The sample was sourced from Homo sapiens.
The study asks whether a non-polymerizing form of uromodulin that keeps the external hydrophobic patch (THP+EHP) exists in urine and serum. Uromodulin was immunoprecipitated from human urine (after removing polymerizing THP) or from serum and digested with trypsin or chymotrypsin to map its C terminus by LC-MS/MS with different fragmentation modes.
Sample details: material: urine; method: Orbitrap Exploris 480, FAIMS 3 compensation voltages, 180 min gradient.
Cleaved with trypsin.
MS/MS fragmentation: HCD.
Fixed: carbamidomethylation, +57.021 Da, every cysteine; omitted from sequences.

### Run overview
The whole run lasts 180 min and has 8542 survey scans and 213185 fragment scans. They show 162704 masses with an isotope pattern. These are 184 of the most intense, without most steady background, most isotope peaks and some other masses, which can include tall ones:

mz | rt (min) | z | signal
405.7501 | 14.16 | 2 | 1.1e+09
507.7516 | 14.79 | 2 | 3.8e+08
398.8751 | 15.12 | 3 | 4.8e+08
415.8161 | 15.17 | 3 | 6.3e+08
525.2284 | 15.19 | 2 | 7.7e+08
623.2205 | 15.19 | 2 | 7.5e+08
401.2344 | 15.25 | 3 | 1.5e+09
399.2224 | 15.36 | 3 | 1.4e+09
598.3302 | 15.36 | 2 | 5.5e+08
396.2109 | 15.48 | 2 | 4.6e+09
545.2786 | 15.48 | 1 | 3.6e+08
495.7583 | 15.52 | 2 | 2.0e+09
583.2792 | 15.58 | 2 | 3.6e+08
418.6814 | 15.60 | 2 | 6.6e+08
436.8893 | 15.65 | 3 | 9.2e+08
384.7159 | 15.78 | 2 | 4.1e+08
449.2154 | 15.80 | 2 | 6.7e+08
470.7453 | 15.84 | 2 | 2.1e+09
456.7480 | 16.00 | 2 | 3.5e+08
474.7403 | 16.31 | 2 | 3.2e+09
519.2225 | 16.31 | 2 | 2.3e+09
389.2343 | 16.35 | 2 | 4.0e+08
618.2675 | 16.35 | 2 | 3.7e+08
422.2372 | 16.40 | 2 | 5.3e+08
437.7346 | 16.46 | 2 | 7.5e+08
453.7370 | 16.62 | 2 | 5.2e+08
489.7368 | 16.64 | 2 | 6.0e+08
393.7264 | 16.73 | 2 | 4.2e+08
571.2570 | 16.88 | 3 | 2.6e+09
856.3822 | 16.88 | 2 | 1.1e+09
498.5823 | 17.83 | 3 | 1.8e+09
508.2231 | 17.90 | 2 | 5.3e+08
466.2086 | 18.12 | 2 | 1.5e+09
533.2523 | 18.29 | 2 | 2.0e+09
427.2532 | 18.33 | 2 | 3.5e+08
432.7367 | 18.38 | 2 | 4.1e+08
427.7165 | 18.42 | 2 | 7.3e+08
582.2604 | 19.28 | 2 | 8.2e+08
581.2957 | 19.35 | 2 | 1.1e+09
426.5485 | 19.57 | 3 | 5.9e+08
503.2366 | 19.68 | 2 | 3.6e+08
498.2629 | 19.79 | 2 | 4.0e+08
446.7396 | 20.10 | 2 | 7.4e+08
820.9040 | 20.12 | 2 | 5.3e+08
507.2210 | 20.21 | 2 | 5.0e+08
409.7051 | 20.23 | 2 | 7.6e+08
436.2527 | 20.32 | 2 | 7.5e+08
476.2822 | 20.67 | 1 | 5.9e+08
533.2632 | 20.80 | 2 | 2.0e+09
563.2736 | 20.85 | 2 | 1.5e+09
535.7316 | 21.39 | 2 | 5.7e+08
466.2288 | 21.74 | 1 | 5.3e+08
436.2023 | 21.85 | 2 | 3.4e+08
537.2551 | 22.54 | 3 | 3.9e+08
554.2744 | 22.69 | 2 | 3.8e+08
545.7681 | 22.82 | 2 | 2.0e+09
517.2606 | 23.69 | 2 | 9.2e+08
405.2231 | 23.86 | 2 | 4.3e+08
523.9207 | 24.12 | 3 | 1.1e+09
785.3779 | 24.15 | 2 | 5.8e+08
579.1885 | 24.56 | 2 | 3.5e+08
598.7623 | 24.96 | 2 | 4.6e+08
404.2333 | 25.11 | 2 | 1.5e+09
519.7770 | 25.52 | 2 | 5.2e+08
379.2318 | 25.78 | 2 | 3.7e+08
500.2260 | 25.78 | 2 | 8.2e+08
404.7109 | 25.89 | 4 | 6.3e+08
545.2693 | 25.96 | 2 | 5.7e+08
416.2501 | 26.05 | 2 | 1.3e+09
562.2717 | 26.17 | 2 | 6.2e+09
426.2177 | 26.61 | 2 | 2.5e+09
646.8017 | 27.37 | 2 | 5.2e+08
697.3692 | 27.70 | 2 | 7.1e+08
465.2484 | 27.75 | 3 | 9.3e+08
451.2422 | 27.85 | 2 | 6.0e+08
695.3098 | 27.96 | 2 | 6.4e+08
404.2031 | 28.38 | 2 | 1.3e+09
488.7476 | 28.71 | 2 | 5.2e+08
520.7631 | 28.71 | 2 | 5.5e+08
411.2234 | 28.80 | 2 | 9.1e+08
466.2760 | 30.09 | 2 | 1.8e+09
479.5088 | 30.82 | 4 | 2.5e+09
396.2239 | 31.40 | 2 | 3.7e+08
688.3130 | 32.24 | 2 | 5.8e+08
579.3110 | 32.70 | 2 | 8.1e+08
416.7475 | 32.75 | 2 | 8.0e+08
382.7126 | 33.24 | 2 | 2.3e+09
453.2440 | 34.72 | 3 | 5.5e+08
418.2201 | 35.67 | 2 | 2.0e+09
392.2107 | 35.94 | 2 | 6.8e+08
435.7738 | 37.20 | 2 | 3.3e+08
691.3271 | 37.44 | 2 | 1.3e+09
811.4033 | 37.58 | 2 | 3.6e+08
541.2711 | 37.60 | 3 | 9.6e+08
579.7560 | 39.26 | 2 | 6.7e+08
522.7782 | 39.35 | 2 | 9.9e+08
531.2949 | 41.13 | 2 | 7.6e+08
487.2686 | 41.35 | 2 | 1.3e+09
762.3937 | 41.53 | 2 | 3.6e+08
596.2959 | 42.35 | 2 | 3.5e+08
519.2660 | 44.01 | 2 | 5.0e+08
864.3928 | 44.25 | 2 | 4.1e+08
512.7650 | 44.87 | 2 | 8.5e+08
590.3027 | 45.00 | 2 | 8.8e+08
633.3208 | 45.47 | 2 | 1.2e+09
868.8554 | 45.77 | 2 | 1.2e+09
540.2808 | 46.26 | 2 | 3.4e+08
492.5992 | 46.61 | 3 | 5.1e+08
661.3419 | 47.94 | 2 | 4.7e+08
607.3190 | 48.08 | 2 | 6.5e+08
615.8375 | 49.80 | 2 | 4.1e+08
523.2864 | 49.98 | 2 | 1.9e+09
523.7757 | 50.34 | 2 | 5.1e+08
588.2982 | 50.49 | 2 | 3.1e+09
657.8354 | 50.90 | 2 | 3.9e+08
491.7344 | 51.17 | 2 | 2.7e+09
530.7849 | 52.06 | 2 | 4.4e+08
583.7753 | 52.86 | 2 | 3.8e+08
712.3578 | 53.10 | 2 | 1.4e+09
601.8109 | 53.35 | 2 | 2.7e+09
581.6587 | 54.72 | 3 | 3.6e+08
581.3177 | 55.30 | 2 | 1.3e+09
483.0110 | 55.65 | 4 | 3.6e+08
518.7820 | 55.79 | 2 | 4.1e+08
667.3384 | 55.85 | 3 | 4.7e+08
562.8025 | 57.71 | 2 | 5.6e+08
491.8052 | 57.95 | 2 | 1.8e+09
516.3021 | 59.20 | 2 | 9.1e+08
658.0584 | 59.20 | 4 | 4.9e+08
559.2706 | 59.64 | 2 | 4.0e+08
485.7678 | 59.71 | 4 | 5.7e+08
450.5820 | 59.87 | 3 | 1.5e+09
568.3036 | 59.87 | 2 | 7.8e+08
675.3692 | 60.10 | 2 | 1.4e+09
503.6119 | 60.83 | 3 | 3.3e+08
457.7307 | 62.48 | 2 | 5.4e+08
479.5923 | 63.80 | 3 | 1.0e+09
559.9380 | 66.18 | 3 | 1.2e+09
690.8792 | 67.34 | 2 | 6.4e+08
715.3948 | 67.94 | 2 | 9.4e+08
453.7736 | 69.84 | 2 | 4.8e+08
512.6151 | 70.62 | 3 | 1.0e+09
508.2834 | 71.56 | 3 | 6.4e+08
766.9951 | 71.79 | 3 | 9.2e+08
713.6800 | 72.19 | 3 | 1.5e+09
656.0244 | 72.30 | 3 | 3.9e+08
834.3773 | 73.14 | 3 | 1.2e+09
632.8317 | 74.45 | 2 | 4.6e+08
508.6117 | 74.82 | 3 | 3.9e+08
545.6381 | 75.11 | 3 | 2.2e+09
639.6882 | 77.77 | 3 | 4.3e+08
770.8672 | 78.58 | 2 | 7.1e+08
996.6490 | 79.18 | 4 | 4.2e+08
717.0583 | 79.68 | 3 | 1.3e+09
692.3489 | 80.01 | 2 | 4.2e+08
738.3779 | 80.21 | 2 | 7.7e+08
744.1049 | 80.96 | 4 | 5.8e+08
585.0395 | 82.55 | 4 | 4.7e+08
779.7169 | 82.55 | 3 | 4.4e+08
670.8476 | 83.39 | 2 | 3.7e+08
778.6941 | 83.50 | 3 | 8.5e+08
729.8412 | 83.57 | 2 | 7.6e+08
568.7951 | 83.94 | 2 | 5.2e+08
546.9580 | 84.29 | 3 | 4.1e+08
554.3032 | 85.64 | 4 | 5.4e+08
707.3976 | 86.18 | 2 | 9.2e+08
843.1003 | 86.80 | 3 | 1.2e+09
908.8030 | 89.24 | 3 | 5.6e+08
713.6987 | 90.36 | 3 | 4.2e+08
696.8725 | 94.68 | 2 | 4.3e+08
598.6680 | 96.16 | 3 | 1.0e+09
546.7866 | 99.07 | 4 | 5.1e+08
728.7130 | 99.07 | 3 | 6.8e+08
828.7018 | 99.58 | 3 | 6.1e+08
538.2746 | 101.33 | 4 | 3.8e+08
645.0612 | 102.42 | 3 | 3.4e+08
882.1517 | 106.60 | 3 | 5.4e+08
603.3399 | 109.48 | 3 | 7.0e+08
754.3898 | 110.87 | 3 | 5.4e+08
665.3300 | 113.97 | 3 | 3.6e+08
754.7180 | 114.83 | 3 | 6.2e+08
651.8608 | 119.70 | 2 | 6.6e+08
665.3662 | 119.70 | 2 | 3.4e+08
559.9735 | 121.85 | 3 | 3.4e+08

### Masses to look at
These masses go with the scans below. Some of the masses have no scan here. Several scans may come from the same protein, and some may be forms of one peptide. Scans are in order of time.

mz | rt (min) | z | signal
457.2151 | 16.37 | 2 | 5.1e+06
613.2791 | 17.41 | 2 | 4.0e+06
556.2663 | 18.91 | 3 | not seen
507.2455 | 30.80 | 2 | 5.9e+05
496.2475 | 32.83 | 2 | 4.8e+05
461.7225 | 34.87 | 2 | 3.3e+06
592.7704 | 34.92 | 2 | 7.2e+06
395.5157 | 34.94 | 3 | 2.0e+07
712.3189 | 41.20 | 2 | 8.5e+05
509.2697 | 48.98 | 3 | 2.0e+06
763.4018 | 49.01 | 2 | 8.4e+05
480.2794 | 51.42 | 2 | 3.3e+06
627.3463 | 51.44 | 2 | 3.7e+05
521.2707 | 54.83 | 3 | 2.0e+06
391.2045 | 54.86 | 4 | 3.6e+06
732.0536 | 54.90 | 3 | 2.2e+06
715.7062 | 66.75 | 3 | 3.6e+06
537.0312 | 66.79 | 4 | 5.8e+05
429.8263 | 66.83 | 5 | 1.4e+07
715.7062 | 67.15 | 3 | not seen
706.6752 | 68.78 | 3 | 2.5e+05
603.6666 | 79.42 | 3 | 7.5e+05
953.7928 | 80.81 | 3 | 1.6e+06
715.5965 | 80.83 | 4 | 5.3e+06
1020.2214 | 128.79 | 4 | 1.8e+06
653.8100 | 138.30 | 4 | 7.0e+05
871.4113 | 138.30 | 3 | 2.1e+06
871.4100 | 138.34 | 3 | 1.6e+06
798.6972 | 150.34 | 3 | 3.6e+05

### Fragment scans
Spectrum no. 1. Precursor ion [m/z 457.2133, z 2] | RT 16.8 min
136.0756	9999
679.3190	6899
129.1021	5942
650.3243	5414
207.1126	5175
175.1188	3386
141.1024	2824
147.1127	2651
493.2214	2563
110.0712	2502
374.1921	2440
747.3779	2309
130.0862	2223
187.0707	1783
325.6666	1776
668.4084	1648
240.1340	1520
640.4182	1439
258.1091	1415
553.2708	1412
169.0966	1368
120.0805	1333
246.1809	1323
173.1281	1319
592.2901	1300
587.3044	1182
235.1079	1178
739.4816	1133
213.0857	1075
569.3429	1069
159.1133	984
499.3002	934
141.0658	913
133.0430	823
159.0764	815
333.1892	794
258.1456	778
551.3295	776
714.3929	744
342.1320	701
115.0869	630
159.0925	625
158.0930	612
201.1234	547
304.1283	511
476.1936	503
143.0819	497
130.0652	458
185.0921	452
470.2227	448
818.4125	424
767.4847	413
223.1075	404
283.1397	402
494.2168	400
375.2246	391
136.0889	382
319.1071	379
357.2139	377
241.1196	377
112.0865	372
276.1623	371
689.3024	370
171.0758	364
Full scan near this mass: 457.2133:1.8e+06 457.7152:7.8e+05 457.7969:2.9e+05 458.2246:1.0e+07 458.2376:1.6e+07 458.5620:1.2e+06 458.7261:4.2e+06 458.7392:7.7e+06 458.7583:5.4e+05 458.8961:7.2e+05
First choice: AYSVCASR [high]
From: Dipeptidase 1 (DPEP1, P16444)
Annotation:
m/z 112.0865: immonium R-NH3
m/z 133.0430: immonium C(cam)
m/z 136.0756: immonium Y
m/z 158.0930: y_1-NH3
m/z 175.1188: y_1
m/z 207.1126: a_2
m/z 235.1079: b_2
m/z 304.1283: b_3-H2O
m/z 319.1071: internal CAS
m/z 333.1892: y_3
m/z 476.1936: y_4-NH3
m/z 493.2214: y_4
m/z 592.2901: y_5
m/z 679.3190: y_6

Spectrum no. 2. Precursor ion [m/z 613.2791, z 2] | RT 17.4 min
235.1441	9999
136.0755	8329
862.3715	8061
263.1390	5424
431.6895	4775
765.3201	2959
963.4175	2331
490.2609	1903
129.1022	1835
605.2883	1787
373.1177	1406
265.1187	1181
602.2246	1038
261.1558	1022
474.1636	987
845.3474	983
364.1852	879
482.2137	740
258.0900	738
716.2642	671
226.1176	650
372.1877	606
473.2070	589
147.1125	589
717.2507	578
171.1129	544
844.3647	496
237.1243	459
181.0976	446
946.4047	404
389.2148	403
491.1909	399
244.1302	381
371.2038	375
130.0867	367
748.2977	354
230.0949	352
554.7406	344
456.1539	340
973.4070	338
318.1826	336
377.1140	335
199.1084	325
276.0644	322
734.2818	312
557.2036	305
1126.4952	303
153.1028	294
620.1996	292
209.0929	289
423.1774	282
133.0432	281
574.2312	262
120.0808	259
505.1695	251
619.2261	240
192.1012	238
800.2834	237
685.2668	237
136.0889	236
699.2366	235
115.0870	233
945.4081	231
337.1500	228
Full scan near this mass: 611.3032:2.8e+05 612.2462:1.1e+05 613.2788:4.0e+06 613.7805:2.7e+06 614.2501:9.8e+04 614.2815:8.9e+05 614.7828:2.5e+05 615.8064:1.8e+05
First choice: VYTPCDTQNK [high]
From: Dipeptidase 1 (DPEP1, P16444)
Annotation:
m/z 129.1022: y_1-H2O
m/z 130.0867: y_1-NH3
m/z 133.0432: immonium C(cam)
m/z 136.0755: immonium Y
m/z 147.1125: y_1
m/z 171.1129: internal TP-CO
m/z 181.0976: internal TP-H2O
m/z 199.1084: internal TP
m/z 230.0949: internal PC-CO
m/z 235.1441: a_2
m/z 237.1243: internal YT-CO
m/z 244.1302: y_2-NH3
m/z 258.0900: internal PC
m/z 261.1558: y_2
m/z 263.1390: b_2
m/z 265.1187: internal YT
m/z 276.0644: internal CD
m/z 364.1852: b_3
m/z 371.2038: y_3-H2O
m/z 372.1877: y_3-NH3
m/z 373.1177: internal PCD
m/z 377.1140: internal CDT
m/z 389.2148: y_3
m/z 423.1774: y_7-NH3^2
m/z 431.6895: y_7^2
m/z 473.2070: y_8-H2O^2
m/z 474.1636: internal TPCD
m/z 482.2137: y_8^2
m/z 490.2609: y_4
m/z 505.1695: internal CDTQ
m/z 554.7406: y_9-H2O^2
m/z 602.2246: internal PCDTQ
m/z 605.2883: y_5
m/z 716.2642: internal PCDTQN
m/z 748.2977: y_6-NH3
m/z 765.3201: y_6
m/z 844.3647: y_7-H2O
m/z 845.3474: y_7-NH3
m/z 862.3715: y_7
m/z 945.4081: y_8-H2O
m/z 963.4175: y_8

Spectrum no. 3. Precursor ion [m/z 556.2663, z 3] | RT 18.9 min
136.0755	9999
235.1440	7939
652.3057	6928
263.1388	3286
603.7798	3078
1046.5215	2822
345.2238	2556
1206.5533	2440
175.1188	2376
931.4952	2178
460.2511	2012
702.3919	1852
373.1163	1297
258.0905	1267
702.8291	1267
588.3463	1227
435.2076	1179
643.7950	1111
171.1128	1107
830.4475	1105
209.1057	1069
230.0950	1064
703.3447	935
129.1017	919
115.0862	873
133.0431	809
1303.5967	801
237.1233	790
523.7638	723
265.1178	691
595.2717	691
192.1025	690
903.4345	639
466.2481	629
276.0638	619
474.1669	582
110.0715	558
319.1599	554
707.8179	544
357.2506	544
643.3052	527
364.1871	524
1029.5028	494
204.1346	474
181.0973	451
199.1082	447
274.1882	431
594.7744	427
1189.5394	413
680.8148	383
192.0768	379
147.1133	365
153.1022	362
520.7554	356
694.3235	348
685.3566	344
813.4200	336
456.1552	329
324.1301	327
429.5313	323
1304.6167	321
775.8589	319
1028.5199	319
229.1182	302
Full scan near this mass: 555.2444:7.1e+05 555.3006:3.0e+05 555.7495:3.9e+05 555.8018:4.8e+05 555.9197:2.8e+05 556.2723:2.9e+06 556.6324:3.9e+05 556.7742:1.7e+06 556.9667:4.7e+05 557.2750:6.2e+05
Relative to scan 2, the neutral mass is about 441.23 Da heavier. Shared peaks include scan 2's b_2 and b_3. Shifted by that mass: scan 2's y_1 to 588.3463 (y_5 here), y_2 to 702.3919 (y_6 here), y_3 to 830.4475 (y_7 here), y_4 to 931.4952 (y_8 here), y_5 to 1046.5215 (y_9 here).
First choice: VYTPCDTQNKDAVR [high]
From: Dipeptidase 1 (DPEP1, P16444)
Annotation:
m/z 133.0431: immonium C(cam)
m/z 136.0755: immonium Y
m/z 171.1128: internal AV
m/z 175.1188: y_1
m/z 181.0973: internal TP-H2O
m/z 199.1082: internal TP
m/z 230.0950: internal PC-CO
m/z 235.1440: a_2
m/z 237.1233: internal YT-CO
m/z 258.0905: internal PC
m/z 263.1388: b_2
m/z 265.1178: internal YT
m/z 274.1882: y_2
m/z 276.0638: internal CD
m/z 345.2238: y_3
m/z 364.1871: b_3
m/z 373.1163: internal PCD
m/z 435.2076: y_11^3
m/z 460.2511: y_4
m/z 466.2481: y_8^2
m/z 474.1669: internal TPCD
m/z 523.7638: y_9^2
m/z 588.3463: y_5
m/z 594.7744: y_10-H2O^2
m/z 595.2717: b_10-H2O^2
m/z 603.7798: y_10^2
m/z 643.3052: y_11-H2O^2
m/z 643.7950: y_11-NH3^2
m/z 652.3057: y_11^2
m/z 685.3566: y_6-NH3
m/z 694.3235: y_12-NH3^2
m/z 702.3919: y_6
m/z 702.8291: y_12^2
m/z 813.4200: y_7-NH3
m/z 830.4475: y_7
m/z 931.4952: y_8
m/z 1028.5199: y_9-H2O
m/z 1029.5028: y_9-NH3
m/z 1046.5215: y_9
m/z 1189.5394: b_10-H2O
m/z 1206.5533: y_10
m/z 1303.5967: y_11

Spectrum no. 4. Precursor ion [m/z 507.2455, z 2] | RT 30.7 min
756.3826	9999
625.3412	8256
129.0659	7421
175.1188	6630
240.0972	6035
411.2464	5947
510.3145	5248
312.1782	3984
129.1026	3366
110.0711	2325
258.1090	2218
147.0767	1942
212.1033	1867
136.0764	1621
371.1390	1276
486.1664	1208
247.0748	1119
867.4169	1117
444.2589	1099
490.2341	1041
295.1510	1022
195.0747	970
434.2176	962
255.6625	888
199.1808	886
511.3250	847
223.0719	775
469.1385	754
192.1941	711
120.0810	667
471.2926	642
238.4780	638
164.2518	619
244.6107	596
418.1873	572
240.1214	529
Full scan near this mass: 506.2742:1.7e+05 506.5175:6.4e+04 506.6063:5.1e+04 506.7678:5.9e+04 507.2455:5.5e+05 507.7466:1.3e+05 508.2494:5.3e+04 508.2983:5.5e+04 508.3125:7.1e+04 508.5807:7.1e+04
First choice: EQMDVVHR [high]
From: Dipeptidase 1 (DPEP1, P16444)
Annotation:
m/z 110.0711: immonium H
m/z 175.1188: y_1
m/z 240.0972: b_2-H2O
m/z 247.0748: internal MD
m/z 255.6625: y_4^2
m/z 258.1090: b_2
m/z 295.1510: y_2-NH3
m/z 312.1782: y_2
m/z 371.1390: b_3-H2O
m/z 411.2464: y_3
m/z 486.1664: b_4-H2O
m/z 510.3145: y_4
m/z 625.3412: y_5
m/z 756.3826: y_6
m/z 867.4169: y_7-NH3

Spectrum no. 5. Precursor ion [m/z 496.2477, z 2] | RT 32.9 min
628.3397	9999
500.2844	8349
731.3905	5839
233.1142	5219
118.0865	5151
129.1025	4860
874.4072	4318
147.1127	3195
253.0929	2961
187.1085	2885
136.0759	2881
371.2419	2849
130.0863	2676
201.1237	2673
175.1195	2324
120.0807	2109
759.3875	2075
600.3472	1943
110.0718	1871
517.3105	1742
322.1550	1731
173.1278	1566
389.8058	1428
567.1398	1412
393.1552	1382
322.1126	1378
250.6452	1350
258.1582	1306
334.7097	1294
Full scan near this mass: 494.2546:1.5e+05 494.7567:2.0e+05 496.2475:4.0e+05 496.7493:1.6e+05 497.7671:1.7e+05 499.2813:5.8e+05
First choice: RTLEQMDV [high]
From: Dipeptidase 1 (DPEP1, P16444)
Annotation:
m/z 118.0865: y_1
m/z 233.1142: y_2
m/z 250.6452: b_4^2
m/z 258.1582: b_2
m/z 371.2419: b_3
m/z 500.2844: b_4
m/z 600.3472: a_5
m/z 628.3397: b_5
m/z 731.3905: a_6
m/z 759.3875: b_6
m/z 874.4072: b_7

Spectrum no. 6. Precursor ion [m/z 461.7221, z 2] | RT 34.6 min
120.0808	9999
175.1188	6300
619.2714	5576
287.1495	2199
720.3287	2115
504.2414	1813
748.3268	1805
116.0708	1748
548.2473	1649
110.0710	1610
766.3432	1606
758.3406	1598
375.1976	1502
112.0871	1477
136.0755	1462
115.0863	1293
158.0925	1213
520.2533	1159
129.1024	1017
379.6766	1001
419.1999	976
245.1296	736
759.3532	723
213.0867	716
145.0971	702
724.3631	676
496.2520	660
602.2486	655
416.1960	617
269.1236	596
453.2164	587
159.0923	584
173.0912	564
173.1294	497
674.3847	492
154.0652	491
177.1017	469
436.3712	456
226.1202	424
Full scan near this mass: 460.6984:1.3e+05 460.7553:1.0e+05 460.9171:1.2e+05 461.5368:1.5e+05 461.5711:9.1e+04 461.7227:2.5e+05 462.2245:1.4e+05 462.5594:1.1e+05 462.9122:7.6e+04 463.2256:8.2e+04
First choice: FRDEAER [fairly high]
From: Dipeptidase 1 (DPEP1, P16444)
Annotation:
m/z 112.0871: immonium R-NH3
m/z 120.0808: immonium F
m/z 158.0925: y_1-NH3
m/z 175.1188: y_1
m/z 287.1495: b_2-NH3
m/z 375.1976: y_3
m/z 379.6766: y_6-NH3^2
m/z 419.1999: b_3
m/z 504.2414: y_4
m/z 520.2533: a_4
m/z 548.2473: b_4
m/z 602.2486: b_5-NH3
m/z 720.3287: a_6
m/z 748.3268: b_6
m/z 758.3406: y_6-NH3

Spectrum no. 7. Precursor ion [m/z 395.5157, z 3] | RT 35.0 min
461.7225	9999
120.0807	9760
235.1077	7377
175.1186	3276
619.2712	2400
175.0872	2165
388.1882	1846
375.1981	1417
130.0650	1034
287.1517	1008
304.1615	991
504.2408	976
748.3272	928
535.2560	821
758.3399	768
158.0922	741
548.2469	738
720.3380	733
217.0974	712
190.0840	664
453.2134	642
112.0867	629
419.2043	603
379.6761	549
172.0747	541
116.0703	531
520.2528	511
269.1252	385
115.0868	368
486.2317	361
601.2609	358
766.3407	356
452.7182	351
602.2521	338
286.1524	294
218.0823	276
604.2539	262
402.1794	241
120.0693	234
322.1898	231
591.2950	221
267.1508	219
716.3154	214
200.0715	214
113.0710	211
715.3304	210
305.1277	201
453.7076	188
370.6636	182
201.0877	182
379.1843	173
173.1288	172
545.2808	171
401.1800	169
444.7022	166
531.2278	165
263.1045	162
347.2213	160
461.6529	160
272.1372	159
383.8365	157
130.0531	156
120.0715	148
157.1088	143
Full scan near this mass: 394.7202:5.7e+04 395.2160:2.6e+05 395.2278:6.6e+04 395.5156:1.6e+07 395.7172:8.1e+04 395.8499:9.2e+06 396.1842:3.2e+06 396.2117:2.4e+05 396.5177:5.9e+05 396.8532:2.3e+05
Relative to scan 6, the neutral mass is about 262.10 Da heavier. The peaks in common include scan 6's y_1, y_3 and y_4.
First choice: DFFRDEAER [high]
From: Dipeptidase 1 (DPEP1, P16444)
Annotation:
m/z 112.0867: immonium R-NH3
m/z 120.0807: immonium F
m/z 157.1088: y_1-H2O
m/z 158.0922: y_1-NH3
m/z 175.1186: y_1
m/z 201.0877: internal EA
m/z 235.1077: a_2
m/z 263.1045: b_2
m/z 272.1372: internal RD
m/z 286.1524: y_2-H2O
m/z 304.1615: y_2
m/z 375.1981: y_3
m/z 379.1843: y_6-H2O^2
m/z 379.6761: y_6-NH3^2
m/z 388.1882: y_6^2
m/z 401.1800: internal RDE
m/z 419.2043: internal FRD
m/z 452.7182: y_7-H2O^2
m/z 453.2134: y_7-NH3^2
m/z 461.7225: y_7^2
m/z 486.2317: y_4-H2O
m/z 504.2408: y_4
m/z 535.2560: y_8^2
m/z 548.2469: internal FRDE
m/z 601.2609: y_5-H2O
m/z 619.2712: y_5
m/z 758.3399: y_6-NH3

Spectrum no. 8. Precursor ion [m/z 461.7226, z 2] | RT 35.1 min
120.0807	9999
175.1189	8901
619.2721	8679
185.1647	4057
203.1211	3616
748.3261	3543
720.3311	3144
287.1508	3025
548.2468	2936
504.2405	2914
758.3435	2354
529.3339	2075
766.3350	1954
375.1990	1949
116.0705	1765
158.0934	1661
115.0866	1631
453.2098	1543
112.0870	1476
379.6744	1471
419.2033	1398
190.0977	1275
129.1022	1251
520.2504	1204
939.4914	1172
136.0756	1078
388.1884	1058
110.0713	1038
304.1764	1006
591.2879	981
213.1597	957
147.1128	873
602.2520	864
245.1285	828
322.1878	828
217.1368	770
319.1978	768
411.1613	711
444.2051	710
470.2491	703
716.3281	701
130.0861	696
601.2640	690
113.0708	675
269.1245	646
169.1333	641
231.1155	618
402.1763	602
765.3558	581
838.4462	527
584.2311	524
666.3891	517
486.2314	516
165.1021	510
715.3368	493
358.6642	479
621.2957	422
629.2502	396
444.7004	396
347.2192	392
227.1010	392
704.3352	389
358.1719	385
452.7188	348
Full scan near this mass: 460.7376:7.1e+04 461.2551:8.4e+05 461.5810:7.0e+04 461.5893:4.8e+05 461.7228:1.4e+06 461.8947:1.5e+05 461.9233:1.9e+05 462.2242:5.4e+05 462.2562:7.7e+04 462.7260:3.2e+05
The same precursor as scan 6. Shared peaks include scan 6's b_3, b_4, b_6, y_1, y_3 and y_4.
First choice: FRDEAER [high]
From: Dipeptidase 1 (DPEP1, P16444)
Annotation:
m/z 112.0870: immonium R-NH3
m/z 120.0807: immonium F
m/z 158.0934: y_1-NH3
m/z 175.1189: y_1
m/z 287.1508: b_2-NH3
m/z 304.1764: b_2
m/z 358.1719: y_3-NH3
m/z 375.1990: y_3
m/z 379.6744: y_6-NH3^2
m/z 388.1884: y_6^2
m/z 402.1763: b_3-NH3
m/z 419.2033: b_3
m/z 452.7188: precursor-H2O^2
m/z 453.2098: precursor-NH3^2
m/z 486.2314: y_4-H2O
m/z 504.2405: y_4
m/z 520.2504: a_4
m/z 548.2468: b_4
m/z 602.2520: b_5-NH3
m/z 720.3311: a_6
m/z 748.3261: b_6
m/z 758.3435: y_6-NH3

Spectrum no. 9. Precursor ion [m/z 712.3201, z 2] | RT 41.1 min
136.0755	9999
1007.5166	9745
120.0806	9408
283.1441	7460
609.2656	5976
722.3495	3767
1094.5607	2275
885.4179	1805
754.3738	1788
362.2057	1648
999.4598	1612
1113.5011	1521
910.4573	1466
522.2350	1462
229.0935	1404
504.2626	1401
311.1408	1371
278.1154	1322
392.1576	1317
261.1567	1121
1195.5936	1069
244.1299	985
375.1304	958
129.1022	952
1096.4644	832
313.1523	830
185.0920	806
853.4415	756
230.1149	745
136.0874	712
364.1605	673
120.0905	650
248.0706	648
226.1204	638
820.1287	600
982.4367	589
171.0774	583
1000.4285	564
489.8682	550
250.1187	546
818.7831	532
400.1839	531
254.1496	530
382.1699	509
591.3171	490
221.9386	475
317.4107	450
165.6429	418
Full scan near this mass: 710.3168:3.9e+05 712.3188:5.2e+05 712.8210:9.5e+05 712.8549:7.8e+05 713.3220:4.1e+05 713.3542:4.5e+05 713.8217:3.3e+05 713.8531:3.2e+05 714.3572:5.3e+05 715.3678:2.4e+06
First choice: FYNNYISCTNK [high]
From: Dipeptidase 1 (DPEP1, P16444)
Annotation:
m/z 120.0806: immonium F
m/z 129.1022: y_1-H2O
m/z 136.0755: immonium Y
m/z 229.0935: internal NN
m/z 244.1299: y_2-NH3
m/z 248.0706: internal SC
m/z 250.1187: internal YN-CO
m/z 261.1567: y_2
m/z 278.1154: internal YN
m/z 283.1441: a_2
m/z 311.1408: b_2
m/z 362.2057: y_3
m/z 392.1576: internal YNN
m/z 522.2350: y_4
m/z 609.2656: y_5
m/z 722.3495: y_6
m/z 885.4179: y_7
m/z 982.4367: y_8-NH3
m/z 999.4598: y_8
m/z 1096.4644: y_9-NH3
m/z 1113.5011: y_9

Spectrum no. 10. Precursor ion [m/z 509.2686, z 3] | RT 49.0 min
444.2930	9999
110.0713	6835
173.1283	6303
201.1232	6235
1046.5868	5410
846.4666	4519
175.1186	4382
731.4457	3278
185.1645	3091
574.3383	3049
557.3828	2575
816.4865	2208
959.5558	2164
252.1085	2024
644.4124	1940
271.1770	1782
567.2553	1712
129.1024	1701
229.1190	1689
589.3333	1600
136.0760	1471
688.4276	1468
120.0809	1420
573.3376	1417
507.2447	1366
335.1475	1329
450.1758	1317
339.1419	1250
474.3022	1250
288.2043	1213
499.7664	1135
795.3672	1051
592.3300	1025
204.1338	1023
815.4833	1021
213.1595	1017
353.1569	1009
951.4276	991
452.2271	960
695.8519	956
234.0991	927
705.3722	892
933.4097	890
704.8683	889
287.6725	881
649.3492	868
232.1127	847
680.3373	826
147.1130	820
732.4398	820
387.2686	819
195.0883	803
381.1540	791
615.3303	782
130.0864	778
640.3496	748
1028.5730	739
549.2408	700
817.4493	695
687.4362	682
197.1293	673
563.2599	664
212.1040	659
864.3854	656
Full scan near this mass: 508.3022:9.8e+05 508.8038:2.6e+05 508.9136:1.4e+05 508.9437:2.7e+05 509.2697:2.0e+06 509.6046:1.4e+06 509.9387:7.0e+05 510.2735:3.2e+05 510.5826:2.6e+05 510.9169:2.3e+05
First choice: VEGGHSIDSSLGVLR [high]
From: Dipeptidase 1 (DPEP1, P16444)
Annotation:
m/z 110.0713: immonium H
m/z 175.1186: y_1
m/z 185.1645: internal VL-CO
m/z 195.0883: internal GH
m/z 201.1232: a_2
m/z 213.1595: internal VL
m/z 229.1190: b_2
m/z 252.1085: internal GGH
m/z 271.1770: y_2-NH3
m/z 288.2043: y_2
m/z 339.1419: internal GGHS
m/z 381.1540: internal EGGH
m/z 387.2686: y_3
m/z 444.2930: y_4
m/z 549.2408: b_6-H2O
m/z 557.3828: y_5
m/z 567.2553: b_6
m/z 592.3300: y_11^2
m/z 640.3496: y_13-H2O^2
m/z 644.4124: y_6
m/z 649.3492: y_13^2
m/z 680.3373: b_7
m/z 704.8683: y_14-H2O^2
m/z 705.3722: y_14-H2O^2 isotope
m/z 731.4457: y_7
m/z 795.3672: b_8
m/z 846.4666: y_8
m/z 864.3854: b_9-H2O
m/z 951.4276: b_10-H2O
m/z 959.5558: y_9
m/z 1028.5730: y_10-H2O
m/z 1046.5868: y_10

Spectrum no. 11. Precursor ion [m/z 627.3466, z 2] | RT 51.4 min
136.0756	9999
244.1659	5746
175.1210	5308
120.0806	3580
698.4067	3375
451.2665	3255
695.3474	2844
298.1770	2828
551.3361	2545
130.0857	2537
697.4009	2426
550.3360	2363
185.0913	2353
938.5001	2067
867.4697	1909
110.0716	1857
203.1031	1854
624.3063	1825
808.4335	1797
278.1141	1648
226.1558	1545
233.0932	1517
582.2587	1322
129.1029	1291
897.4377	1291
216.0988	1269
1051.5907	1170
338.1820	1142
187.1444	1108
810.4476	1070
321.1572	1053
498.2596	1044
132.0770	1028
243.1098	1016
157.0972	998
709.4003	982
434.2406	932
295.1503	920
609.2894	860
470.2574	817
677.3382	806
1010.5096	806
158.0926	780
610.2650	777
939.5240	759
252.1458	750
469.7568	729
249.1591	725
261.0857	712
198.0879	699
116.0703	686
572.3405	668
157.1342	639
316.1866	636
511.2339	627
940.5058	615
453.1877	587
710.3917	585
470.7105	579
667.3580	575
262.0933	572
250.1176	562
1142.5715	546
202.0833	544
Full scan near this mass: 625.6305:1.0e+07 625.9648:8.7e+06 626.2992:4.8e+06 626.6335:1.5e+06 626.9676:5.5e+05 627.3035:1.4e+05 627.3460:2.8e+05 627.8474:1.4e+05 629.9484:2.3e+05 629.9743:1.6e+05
First choice: TTLAGTHTNIPK [high]
From: Dipeptidase 1 (DPEP1, P16444)
Annotation:
m/z 110.0716: immonium H
m/z 129.1029: y_1-H2O
m/z 130.0857: y_1-NH3
m/z 185.0913: b_2-H2O
m/z 203.1031: b_2
m/z 226.1558: y_2-H2O
m/z 244.1659: y_2
m/z 298.1770: b_3-H2O
m/z 316.1866: b_3
m/z 434.2406: y_8^2
m/z 469.7568: y_9^2
m/z 470.2574: y_9^2 isotope
m/z 572.3405: y_5
m/z 709.4003: y_6
m/z 810.4476: y_7
m/z 867.4697: y_8
m/z 897.4377: b_9
m/z 938.5001: y_9
m/z 1051.5907: y_10

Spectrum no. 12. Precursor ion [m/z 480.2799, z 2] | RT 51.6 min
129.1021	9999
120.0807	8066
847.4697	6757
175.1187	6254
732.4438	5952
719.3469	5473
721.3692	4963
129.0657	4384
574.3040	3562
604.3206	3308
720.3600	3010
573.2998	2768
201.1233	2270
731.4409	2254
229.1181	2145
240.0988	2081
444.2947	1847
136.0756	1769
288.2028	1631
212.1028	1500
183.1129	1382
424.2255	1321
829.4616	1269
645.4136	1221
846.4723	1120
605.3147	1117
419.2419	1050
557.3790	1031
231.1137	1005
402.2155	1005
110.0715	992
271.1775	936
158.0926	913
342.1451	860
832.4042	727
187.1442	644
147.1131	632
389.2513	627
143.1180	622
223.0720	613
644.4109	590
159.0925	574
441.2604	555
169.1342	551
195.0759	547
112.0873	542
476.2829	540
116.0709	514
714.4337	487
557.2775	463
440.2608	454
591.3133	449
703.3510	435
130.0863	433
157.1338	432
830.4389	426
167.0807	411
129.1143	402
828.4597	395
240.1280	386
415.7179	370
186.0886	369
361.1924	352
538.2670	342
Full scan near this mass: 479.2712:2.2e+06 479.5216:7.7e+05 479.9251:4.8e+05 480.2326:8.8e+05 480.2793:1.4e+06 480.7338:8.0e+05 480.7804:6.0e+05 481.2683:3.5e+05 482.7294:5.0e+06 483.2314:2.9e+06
Relative to scan 10, the neutral mass is about 566.24 Da lighter. The peaks in common include scan 10's y_1, y_2, y_4, y_5, y_6, y_7 and y_8.
First choice: IDSSLGVLR [high]
From: Dipeptidase 1 (DPEP1, P16444)
Annotation:
m/z 112.0873: immonium R-NH3
m/z 129.1143: immonium R
m/z 158.0926: y_1-NH3
m/z 175.1187: y_1
m/z 201.1233: a_2
m/z 229.1181: b_2
m/z 271.1775: y_2-NH3
m/z 288.2028: y_2
m/z 444.2947: y_4
m/z 557.3790: y_5
m/z 644.4109: y_6
m/z 731.4409: y_7
m/z 828.4597: y_8-H2O
m/z 846.4723: y_8

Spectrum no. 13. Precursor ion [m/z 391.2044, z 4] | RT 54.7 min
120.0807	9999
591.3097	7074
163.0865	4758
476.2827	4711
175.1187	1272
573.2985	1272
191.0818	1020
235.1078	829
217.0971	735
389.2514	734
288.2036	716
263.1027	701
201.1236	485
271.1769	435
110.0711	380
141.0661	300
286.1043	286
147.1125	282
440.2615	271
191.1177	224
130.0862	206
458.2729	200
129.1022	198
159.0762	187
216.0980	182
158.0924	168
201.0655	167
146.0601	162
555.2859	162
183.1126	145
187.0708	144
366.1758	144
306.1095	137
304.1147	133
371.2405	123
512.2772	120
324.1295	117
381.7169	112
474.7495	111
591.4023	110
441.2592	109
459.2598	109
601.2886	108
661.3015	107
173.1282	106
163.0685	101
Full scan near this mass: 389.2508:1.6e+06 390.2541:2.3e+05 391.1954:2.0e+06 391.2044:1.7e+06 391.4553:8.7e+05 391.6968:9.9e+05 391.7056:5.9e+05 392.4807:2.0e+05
First choice: AN[+0.9840]LSQVADHLDHIK [low]
From: Dipeptidase 1 (DPEP1, P16444), if the peptide is right
Annotation:
m/z 110.0711: immonium H
m/z 129.1022: y_1-H2O
m/z 130.0862: y_1-NH3
m/z 147.1125: y_1
m/z 159.0762: a_2
m/z 187.0708: b_2
m/z 381.7169: y_6^2
m/z 474.7495: y_8^2
m/z 512.2772: y_4

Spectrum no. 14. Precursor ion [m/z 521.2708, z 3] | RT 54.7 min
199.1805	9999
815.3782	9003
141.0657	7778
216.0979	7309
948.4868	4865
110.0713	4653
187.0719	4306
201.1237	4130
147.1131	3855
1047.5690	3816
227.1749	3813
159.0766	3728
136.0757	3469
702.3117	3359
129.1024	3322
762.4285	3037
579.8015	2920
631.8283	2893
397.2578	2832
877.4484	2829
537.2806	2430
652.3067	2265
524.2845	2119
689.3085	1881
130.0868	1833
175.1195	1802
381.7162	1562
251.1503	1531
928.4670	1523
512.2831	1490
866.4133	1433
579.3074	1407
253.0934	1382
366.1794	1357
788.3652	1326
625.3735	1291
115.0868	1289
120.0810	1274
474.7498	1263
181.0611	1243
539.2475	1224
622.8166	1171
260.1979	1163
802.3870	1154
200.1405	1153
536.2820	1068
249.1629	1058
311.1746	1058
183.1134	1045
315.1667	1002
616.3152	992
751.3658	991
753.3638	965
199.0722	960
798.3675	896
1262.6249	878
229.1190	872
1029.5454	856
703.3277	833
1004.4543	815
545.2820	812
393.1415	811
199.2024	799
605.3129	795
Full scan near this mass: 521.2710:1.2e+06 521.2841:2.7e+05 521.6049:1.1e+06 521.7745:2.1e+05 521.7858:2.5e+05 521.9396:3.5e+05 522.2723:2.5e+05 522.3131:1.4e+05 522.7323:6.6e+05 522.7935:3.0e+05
First choice: AN[+0.9840]LSQVADHLDHIK [fairly high]
From: Dipeptidase 1 (DPEP1, P16444)
Annotation:
m/z 110.0713: immonium H
m/z 129.1024: y_1-H2O
m/z 130.0868: y_1-NH3
m/z 147.1131: y_1
m/z 159.0766: a_2
m/z 187.0719: b_2
m/z 260.1979: y_2
m/z 315.1667: internal SQV
m/z 366.1794: internal DHL
m/z 381.7162: y_6^2
m/z 397.2578: y_3
m/z 474.7498: y_8^2
m/z 512.2831: y_4
m/z 524.2845: y_9^2
m/z 579.3074: y_10-H2O^2
m/z 579.8015: y_10-NH3^2
m/z 622.8166: y_11-H2O^2
m/z 625.3735: y_5
m/z 631.8283: y_11^2
m/z 762.4285: y_6
m/z 877.4484: y_7
m/z 948.4868: y_8
m/z 1029.5454: y_9-H2O
m/z 1047.5690: y_9

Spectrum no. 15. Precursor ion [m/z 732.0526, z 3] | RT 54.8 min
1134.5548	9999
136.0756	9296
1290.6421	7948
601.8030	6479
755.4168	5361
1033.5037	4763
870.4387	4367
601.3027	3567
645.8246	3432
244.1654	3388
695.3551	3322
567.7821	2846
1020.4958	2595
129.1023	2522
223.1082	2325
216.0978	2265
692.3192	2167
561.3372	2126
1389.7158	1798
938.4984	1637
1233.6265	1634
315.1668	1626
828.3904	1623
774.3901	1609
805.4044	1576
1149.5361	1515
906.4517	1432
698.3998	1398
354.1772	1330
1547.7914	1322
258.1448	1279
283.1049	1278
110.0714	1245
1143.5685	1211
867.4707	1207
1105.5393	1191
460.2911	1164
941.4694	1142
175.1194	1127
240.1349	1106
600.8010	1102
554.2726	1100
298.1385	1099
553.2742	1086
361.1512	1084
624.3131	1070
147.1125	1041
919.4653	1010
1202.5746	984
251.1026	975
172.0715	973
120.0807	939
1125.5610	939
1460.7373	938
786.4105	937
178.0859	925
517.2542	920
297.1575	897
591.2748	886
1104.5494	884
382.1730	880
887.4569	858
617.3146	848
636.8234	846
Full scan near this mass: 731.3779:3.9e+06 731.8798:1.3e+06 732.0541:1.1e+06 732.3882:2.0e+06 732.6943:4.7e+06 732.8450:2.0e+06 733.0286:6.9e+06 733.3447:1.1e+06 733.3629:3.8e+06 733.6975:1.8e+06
Relative to scan 11, this peptide measures about 940.46 Da heavier. The peaks in common include that scan's y_2, y_8 and y_9. Moved by the same mass: that scan's b_2 to 1143.5685 (b_10 here).
First choice: LQDERAN[+0.9840]LTTLAGTHTNIPK [medium] / LQ[+0.9840]DERANLTTLAGTHTNIPK [very low]
Same sequence; the site is what is uncertain.
From: Dipeptidase 1 (DPEP1, P16444)
Annotation for the first candidate:
m/z 110.0714: immonium H
m/z 129.1023: y_1-H2O
m/z 147.1125: y_1
m/z 244.1654: y_2
m/z 624.3131: b_5-H2O
m/z 695.3551: b_6-H2O
m/z 828.3904: b_7
m/z 867.4707: y_8
m/z 919.4653: b_17^2
m/z 938.4984: y_9
m/z 941.4694: b_8
m/z 1125.5610: b_10-H2O
m/z 1143.5685: b_10

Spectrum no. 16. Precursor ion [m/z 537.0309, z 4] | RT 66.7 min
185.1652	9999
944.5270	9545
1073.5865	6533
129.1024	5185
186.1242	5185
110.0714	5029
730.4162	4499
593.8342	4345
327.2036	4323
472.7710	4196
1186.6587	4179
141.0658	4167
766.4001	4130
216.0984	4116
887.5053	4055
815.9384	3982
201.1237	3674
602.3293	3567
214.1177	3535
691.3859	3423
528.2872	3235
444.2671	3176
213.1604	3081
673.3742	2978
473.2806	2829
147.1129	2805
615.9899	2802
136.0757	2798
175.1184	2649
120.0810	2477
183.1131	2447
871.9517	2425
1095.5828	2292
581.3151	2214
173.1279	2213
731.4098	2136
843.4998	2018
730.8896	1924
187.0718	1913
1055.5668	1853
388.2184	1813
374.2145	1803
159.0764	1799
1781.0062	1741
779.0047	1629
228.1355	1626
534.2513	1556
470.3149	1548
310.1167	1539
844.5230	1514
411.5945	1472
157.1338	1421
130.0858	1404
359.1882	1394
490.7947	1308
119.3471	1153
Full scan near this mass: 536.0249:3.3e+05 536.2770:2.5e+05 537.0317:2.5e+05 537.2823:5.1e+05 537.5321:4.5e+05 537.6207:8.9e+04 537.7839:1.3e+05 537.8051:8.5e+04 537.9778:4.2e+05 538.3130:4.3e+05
Compared with scan 14, this peptide measures about 583.30 Da heavier. Shared peaks include scan 14's b_2. Moved by the same mass, divided by the ion's charge: that scan's y_1 to 730.4162 (y_7 here), y_2 to 843.4998 (y_8 here), y_4 to 1095.5828 (y_10 here), y_6^2 to 673.3742 (y_12^2 here), y_8^2 to 766.4001 (y_14^2 here).
First choice: AN[+0.9840]LSQVADHLDHIKEVAGAR [fairly high]
From: Dipeptidase 1 (DPEP1, P16444)
Annotation:
m/z 110.0714: immonium H
m/z 159.0764: a_2
m/z 175.1184: y_1
m/z 187.0718: b_2
m/z 228.1355: internal VAG
m/z 374.2145: y_4
m/z 473.2806: y_5
m/z 490.7947: y_9^2
m/z 602.3293: y_6
m/z 615.9899: y_17^3
m/z 673.3742: y_12^2
m/z 730.4162: y_7
m/z 730.8896: y_13^2
m/z 766.4001: y_14^2
m/z 815.9384: y_15^2
m/z 843.4998: y_8
m/z 1095.5828: y_10

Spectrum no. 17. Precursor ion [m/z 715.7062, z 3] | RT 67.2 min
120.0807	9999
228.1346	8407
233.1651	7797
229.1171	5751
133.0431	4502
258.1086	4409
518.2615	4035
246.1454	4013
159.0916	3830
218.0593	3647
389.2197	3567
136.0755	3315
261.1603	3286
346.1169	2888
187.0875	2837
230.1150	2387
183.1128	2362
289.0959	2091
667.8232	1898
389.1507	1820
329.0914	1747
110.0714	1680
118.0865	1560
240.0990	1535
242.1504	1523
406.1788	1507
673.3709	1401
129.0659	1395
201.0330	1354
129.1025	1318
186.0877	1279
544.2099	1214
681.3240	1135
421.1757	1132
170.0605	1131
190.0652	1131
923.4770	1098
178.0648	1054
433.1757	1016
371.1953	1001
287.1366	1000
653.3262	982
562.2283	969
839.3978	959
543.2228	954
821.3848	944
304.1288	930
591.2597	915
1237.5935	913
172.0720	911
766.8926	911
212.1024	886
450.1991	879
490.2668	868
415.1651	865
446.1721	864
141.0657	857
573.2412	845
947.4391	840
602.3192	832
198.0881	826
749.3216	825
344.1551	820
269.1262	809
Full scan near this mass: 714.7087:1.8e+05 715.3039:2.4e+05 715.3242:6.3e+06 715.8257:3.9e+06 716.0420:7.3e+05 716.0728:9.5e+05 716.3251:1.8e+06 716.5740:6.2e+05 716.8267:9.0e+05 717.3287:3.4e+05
First choice: AN[+0.9840]LSQVADHLDHIKEVAGAR [very low] / ANLSQ[+0.9840]VADHLDHIKEVAGAR [very low]
From: Dipeptidase 1 (DPEP1, P16444), if the peptide is right
Annotation for the first candidate:
m/z 110.0714: immonium H
m/z 602.3192: y_6
m/z 673.3709: y_12^2
m/z 923.4770: y_17^2

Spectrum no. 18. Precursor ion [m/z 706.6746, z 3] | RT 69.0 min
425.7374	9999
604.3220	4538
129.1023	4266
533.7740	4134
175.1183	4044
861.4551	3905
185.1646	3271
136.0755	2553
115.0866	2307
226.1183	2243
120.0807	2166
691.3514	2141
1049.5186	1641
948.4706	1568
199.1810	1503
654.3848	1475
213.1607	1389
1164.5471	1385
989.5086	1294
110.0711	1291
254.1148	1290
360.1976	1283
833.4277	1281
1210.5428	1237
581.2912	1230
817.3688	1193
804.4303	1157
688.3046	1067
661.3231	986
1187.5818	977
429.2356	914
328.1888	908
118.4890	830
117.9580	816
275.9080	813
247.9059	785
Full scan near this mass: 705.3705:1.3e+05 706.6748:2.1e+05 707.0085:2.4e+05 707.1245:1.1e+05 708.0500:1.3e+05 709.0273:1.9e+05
First choice: LVDTGDSEPQSQGLSPFGQR [high]
From: Dipeptidase 1 (DPEP1, P16444)
Annotation:
m/z 120.0807: immonium F
m/z 175.1183: y_1
m/z 185.1646: a_2
m/z 213.1607: b_2
m/z 226.1183: internal PQ
m/z 328.1888: b_3
m/z 360.1976: y_3
m/z 429.2356: b_4
m/z 604.3220: y_5
m/z 688.3046: b_7
m/z 691.3514: y_6
m/z 804.4303: y_7
m/z 817.3688: b_8
m/z 861.4551: y_8
m/z 989.5086: y_9
m/z 1187.5818: y_11-NH3

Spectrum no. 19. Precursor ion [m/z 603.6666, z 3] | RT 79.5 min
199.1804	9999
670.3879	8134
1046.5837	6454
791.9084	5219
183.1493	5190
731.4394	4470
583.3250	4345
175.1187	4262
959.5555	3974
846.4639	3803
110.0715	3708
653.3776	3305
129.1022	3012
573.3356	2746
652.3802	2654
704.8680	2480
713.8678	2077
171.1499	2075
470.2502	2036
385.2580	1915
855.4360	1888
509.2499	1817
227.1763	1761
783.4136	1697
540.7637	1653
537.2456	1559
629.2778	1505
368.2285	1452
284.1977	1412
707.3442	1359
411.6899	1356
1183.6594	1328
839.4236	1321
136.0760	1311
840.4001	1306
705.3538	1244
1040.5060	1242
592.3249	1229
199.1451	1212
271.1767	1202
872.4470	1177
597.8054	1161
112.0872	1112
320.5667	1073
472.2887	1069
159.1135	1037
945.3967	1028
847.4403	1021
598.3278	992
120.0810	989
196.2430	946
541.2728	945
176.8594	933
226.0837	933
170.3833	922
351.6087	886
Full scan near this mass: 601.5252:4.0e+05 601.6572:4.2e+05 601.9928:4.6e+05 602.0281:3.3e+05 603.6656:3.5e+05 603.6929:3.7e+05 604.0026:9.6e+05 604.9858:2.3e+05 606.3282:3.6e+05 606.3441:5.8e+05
Compared with scan 10, this peptide measures about 283.19 Da heavier. Shared peaks include scan 10's y_1, y_7, y_8, y_9, y_10 and y_11^2.
First choice: LIGVEGGHSIDSSLGVLR [high]
From: Dipeptidase 1 (DPEP1, P16444)
Annotation:
m/z 110.0715: immonium H
m/z 112.0872: immonium R-NH3
m/z 175.1187: y_1
m/z 199.1804: a_2
m/z 227.1763: b_2
m/z 271.1767: y_2-NH3
m/z 284.1977: b_3
m/z 583.3250: y_11-H2O^2
m/z 592.3249: y_11^2
m/z 704.8680: y_14-H2O^2
m/z 705.3538: y_14-NH3^2
m/z 713.8678: y_14^2
m/z 731.4394: y_7
m/z 783.4136: y_16-NH3^2
m/z 791.9084: y_16^2
m/z 846.4639: y_8
m/z 959.5555: y_9
m/z 1046.5837: y_10
m/z 1183.6594: y_11

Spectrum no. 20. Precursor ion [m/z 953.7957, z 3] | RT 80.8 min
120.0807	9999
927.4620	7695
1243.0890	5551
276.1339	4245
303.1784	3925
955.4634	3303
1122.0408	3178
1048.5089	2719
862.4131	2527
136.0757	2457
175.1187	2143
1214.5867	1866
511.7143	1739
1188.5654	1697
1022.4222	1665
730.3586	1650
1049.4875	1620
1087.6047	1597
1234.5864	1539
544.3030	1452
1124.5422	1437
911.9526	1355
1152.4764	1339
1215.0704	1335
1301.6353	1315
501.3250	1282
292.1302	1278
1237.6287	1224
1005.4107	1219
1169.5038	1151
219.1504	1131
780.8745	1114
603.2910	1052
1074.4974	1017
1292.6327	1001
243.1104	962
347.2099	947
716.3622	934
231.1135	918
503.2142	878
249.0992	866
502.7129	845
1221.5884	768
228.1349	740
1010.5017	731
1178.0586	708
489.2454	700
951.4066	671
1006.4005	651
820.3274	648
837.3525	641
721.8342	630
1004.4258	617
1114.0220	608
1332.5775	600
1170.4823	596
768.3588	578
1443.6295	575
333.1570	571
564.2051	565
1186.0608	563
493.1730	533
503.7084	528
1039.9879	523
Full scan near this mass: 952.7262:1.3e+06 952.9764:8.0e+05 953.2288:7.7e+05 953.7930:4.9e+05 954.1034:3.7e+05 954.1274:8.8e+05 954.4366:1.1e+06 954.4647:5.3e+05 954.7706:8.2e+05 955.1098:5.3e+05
First choice: AGFVGGQFWSVYTPCDTQNKDAVRR [high]
From: Dipeptidase 1 (DPEP1, P16444)
Annotation:
m/z 120.0807: immonium F
m/z 136.0757: immonium Y
m/z 175.1187: y_1
m/z 243.1104: internal QN
m/z 276.1339: b_3
m/z 333.1570: internal GQF
m/z 489.2454: b_6
m/z 501.3250: y_4
m/z 544.3030: y_9^2
m/z 721.8342: y_12-NH3^2
m/z 730.3586: y_12^2
m/z 780.8745: y_13^2
m/z 862.4131: y_14^2
m/z 911.9526: y_15^2
m/z 955.4634: y_16^2
m/z 1039.9879: y_17-NH3^2
m/z 1048.5089: y_17^2
m/z 1087.6047: y_9
m/z 1122.0408: y_18^2
m/z 1186.0608: y_19^2
m/z 1214.5867: y_20^2
m/z 1234.5864: y_21-NH3^2
m/z 1243.0890: y_21^2
m/z 1292.6327: y_22^2

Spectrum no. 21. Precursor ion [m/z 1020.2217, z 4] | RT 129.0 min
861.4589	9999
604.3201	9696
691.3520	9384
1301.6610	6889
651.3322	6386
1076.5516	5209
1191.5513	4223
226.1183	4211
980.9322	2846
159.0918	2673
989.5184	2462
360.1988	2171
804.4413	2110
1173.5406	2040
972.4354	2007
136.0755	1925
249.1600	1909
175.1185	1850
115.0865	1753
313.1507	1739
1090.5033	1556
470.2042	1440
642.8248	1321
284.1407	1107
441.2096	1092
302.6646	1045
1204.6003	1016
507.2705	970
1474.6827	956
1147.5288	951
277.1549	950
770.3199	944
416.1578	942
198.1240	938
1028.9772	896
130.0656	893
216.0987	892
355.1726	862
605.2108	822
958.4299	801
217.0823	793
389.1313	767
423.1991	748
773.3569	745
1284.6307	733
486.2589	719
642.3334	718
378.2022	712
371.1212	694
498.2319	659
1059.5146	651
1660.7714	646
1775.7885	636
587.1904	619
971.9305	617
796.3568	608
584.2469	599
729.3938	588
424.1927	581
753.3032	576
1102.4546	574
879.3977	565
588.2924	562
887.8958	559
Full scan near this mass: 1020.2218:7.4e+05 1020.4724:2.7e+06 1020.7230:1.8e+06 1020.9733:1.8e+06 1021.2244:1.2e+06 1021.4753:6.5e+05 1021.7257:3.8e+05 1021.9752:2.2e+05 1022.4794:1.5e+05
Compared with scan 18, this peptide measures about 1959.86 Da heavier. Shared peaks include that scan's y_1, y_3, y_5, y_6, y_7, y_8 and y_9.
First choice: YLTLTHSCNTPWADNWLVDTGDSEPQSQGLSPFGQR [high]
From: Dipeptidase 1 (DPEP1, P16444)
Annotation:
m/z 136.0755: immonium Y
m/z 159.0918: immonium W
m/z 175.1185: y_1
m/z 198.1240: internal PQ-CO
m/z 216.0987: internal NT
m/z 217.0823: internal DT
m/z 226.1183: internal PQ
m/z 249.1600: a_2
m/z 277.1549: b_2
m/z 284.1407: internal PW
m/z 302.6646: y_5^2
m/z 313.1507: internal NTP
m/z 360.1988: y_3
m/z 378.2022: b_3
m/z 389.1313: internal DTGD
m/z 416.1578: internal DNW
m/z 441.2096: internal PQSQ
m/z 470.2042: internal PWAD
m/z 486.2589: y_9-H2O^2
m/z 498.2319: internal PQSQG
m/z 507.2705: y_4
m/z 584.2469: internal PWADN
m/z 604.3201: y_5
m/z 642.3334: y_12-H2O^2
m/z 642.8248: y_12-NH3^2
m/z 651.3322: y_12^2
m/z 691.3520: y_6
m/z 729.3938: b_6
m/z 773.3569: b_13^2
m/z 804.4413: y_7
m/z 861.4589: y_8
m/z 887.8958: b_15^2
m/z 971.9305: b_16-H2O^2
m/z 972.4354: b_16-NH3^2
m/z 980.9322: b_16^2
m/z 989.5184: y_9
m/z 1028.9772: b_17-NH3^2
m/z 1059.5146: y_20^2
m/z 1076.5516: y_10
m/z 1090.5033: b_9
m/z 1173.5406: b_10-H2O
m/z 1191.5513: b_10
m/z 1204.6003: y_11
m/z 1284.6307: y_12-NH3
m/z 1301.6610: y_12
m/z 1474.6827: b_12

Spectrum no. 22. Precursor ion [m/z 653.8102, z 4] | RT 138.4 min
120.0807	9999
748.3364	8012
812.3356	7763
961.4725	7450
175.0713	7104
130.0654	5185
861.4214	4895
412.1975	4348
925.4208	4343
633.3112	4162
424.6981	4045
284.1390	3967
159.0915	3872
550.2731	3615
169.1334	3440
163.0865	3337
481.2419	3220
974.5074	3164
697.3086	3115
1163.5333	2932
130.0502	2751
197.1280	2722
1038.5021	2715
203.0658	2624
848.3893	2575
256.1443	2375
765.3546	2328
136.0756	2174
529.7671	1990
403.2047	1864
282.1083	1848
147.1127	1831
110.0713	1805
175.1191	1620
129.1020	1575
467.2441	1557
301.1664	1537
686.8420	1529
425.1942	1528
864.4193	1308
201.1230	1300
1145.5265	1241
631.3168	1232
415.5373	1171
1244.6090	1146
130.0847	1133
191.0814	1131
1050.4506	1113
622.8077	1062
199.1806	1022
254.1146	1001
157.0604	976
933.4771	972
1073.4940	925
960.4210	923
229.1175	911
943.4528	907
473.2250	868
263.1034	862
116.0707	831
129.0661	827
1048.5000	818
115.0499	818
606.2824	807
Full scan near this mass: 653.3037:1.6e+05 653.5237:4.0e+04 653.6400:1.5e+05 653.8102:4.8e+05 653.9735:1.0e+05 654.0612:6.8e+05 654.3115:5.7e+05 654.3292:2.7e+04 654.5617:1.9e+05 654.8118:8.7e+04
First choice: DSPVIDGHNDLPWQLLDM[+15.9949]FNNR [fairly high]
From: Dipeptidase 1 (DPEP1, P16444)
Annotation:
m/z 110.0713: immonium H
m/z 120.0807: immonium F
m/z 159.0915: immonium W
m/z 175.0713: a_2
m/z 175.1191: y_1
m/z 203.0658: b_2
m/z 282.1083: b_3-H2O
m/z 403.2047: y_3
m/z 412.1975: internal PWQ
m/z 550.2731: y_4
m/z 633.3112: y_5-CH4SO
m/z 697.3086: y_5
m/z 748.3364: y_6-CH4SO
m/z 812.3356: y_6
m/z 861.4214: y_7-CH4SO
m/z 925.4208: y_7
m/z 974.5074: y_8-CH4SO
m/z 1038.5021: y_8
m/z 1050.4506: b_10
m/z 1145.5265: b_11-H2O
m/z 1163.5333: b_11

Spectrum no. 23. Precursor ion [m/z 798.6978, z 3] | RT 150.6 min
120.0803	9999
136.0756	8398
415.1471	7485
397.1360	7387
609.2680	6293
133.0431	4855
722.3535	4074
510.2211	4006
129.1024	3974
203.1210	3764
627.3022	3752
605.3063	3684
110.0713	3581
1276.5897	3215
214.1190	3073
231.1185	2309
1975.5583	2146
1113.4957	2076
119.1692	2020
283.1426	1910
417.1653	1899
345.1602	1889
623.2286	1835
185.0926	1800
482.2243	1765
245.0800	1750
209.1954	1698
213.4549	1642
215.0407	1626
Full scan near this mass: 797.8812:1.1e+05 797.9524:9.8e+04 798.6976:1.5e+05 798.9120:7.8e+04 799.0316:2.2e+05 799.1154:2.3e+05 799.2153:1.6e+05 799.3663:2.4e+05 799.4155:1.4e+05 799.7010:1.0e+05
Relative to scan 9, this peptide measures about 970.45 Da heavier. Recurring here: that scan's y_5, y_6 and y_9.
First choice: [-17.0265]-QTDSLVMVNFYNNYISCTNK [fairly high]
From: Dipeptidase 1 (DPEP1, P16444)
Annotation:
m/z 120.0803: immonium F
m/z 129.1024: y_1-H2O
m/z 133.0431: immonium C(cam)
m/z 136.0756: immonium Y
m/z 185.0926: a_2
m/z 203.1210: internal VM-CO
m/z 214.1190: internal VN
m/z 231.1185: internal VM
m/z 345.1602: internal MVN
m/z 397.1360: b_4-H2O
m/z 415.1471: b_4
m/z 510.2211: b_5-H2O
m/z 609.2680: y_5
m/z 627.3022: b_6
m/z 722.3535: y_6
m/z 1113.4957: y_9

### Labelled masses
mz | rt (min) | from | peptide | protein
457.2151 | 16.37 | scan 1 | AYSVCASR | DPEP1
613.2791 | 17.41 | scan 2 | VYTPCDTQNK | DPEP1
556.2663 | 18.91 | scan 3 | VYTPCDTQNKDAVR | DPEP1
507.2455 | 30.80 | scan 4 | EQMDVVHR | DPEP1
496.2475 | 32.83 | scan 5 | RTLEQMDV | DPEP1
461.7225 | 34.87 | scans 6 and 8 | FRDEAER | DPEP1
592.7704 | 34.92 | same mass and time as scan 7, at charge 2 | DFFRDEAER | DPEP1
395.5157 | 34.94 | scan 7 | DFFRDEAER | DPEP1
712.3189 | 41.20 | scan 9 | FYNNYISCTNK | DPEP1
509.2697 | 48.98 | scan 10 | VEGGHSIDSSLGVLR | DPEP1
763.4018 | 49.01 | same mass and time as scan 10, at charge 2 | VEGGHSIDSSLGVLR | DPEP1
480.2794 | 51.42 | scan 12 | IDSSLGVLR | DPEP1
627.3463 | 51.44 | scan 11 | TTLAGTHTNIPK | DPEP1
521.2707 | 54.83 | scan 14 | AN[+0.9840]LSQVADHLDHIK | DPEP1
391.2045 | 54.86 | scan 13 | AN[+0.9840]LSQVADHLDHIK (uncertain) | DPEP1, if the peptide is right
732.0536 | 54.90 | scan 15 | LQDERAN[+0.9840]LTTLAGTHTNIPK (site uncertain) | DPEP1
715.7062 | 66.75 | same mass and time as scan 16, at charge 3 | AN[+0.9840]LSQVADHLDHIKEVAGAR | DPEP1
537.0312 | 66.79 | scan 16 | AN[+0.9840]LSQVADHLDHIKEVAGAR | DPEP1
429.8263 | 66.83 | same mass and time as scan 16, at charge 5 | AN[+0.9840]LSQVADHLDHIKEVAGAR | DPEP1
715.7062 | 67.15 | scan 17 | AN[+0.9840]LSQVADHLDHIKEVAGAR (only a guess) | DPEP1, if the peptide is right
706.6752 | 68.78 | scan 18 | LVDTGDSEPQSQGLSPFGQR | DPEP1
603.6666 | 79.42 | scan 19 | LIGVEGGHSIDSSLGVLR | DPEP1
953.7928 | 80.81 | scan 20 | AGFVGGQFWSVYTPCDTQNKDAVRR | DPEP1
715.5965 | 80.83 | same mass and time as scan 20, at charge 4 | AGFVGGQFWSVYTPCDTQNKDAVRR | DPEP1
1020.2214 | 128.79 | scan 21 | YLTLTHSCNTPWADNWLVDTGDSEPQSQGLSPFGQR | DPEP1
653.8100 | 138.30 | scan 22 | DSPVIDGHNDLPWQLLDM[+15.9949]FNNR | DPEP1
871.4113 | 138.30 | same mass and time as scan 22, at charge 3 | DSPVIDGHNDLPWQLLDM[+15.9949]FNNR | DPEP1
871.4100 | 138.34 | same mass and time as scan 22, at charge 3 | DSPVIDGHNDLPWQLLDM[+15.9949]FNNR | DPEP1
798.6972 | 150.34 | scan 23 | [-17.0265]-QTDSLVMVNFYNNYISCTNK | DPEP1

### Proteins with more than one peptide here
- Scans 1, 2, 3, 4, 5, 6, 7, 8, 9, 10, 11, 12, 14, 15, 16, 18, 19, 20, 21, 22 and 23: 20 peptides of Dipeptidase 1 (DPEP1, P16444). These scans cover residues 17-25, 29-70, 73-107, 137-154, 163-198, 238-245 and 258-297 of its 411 residues. Scans 13 and 17 may belong here too.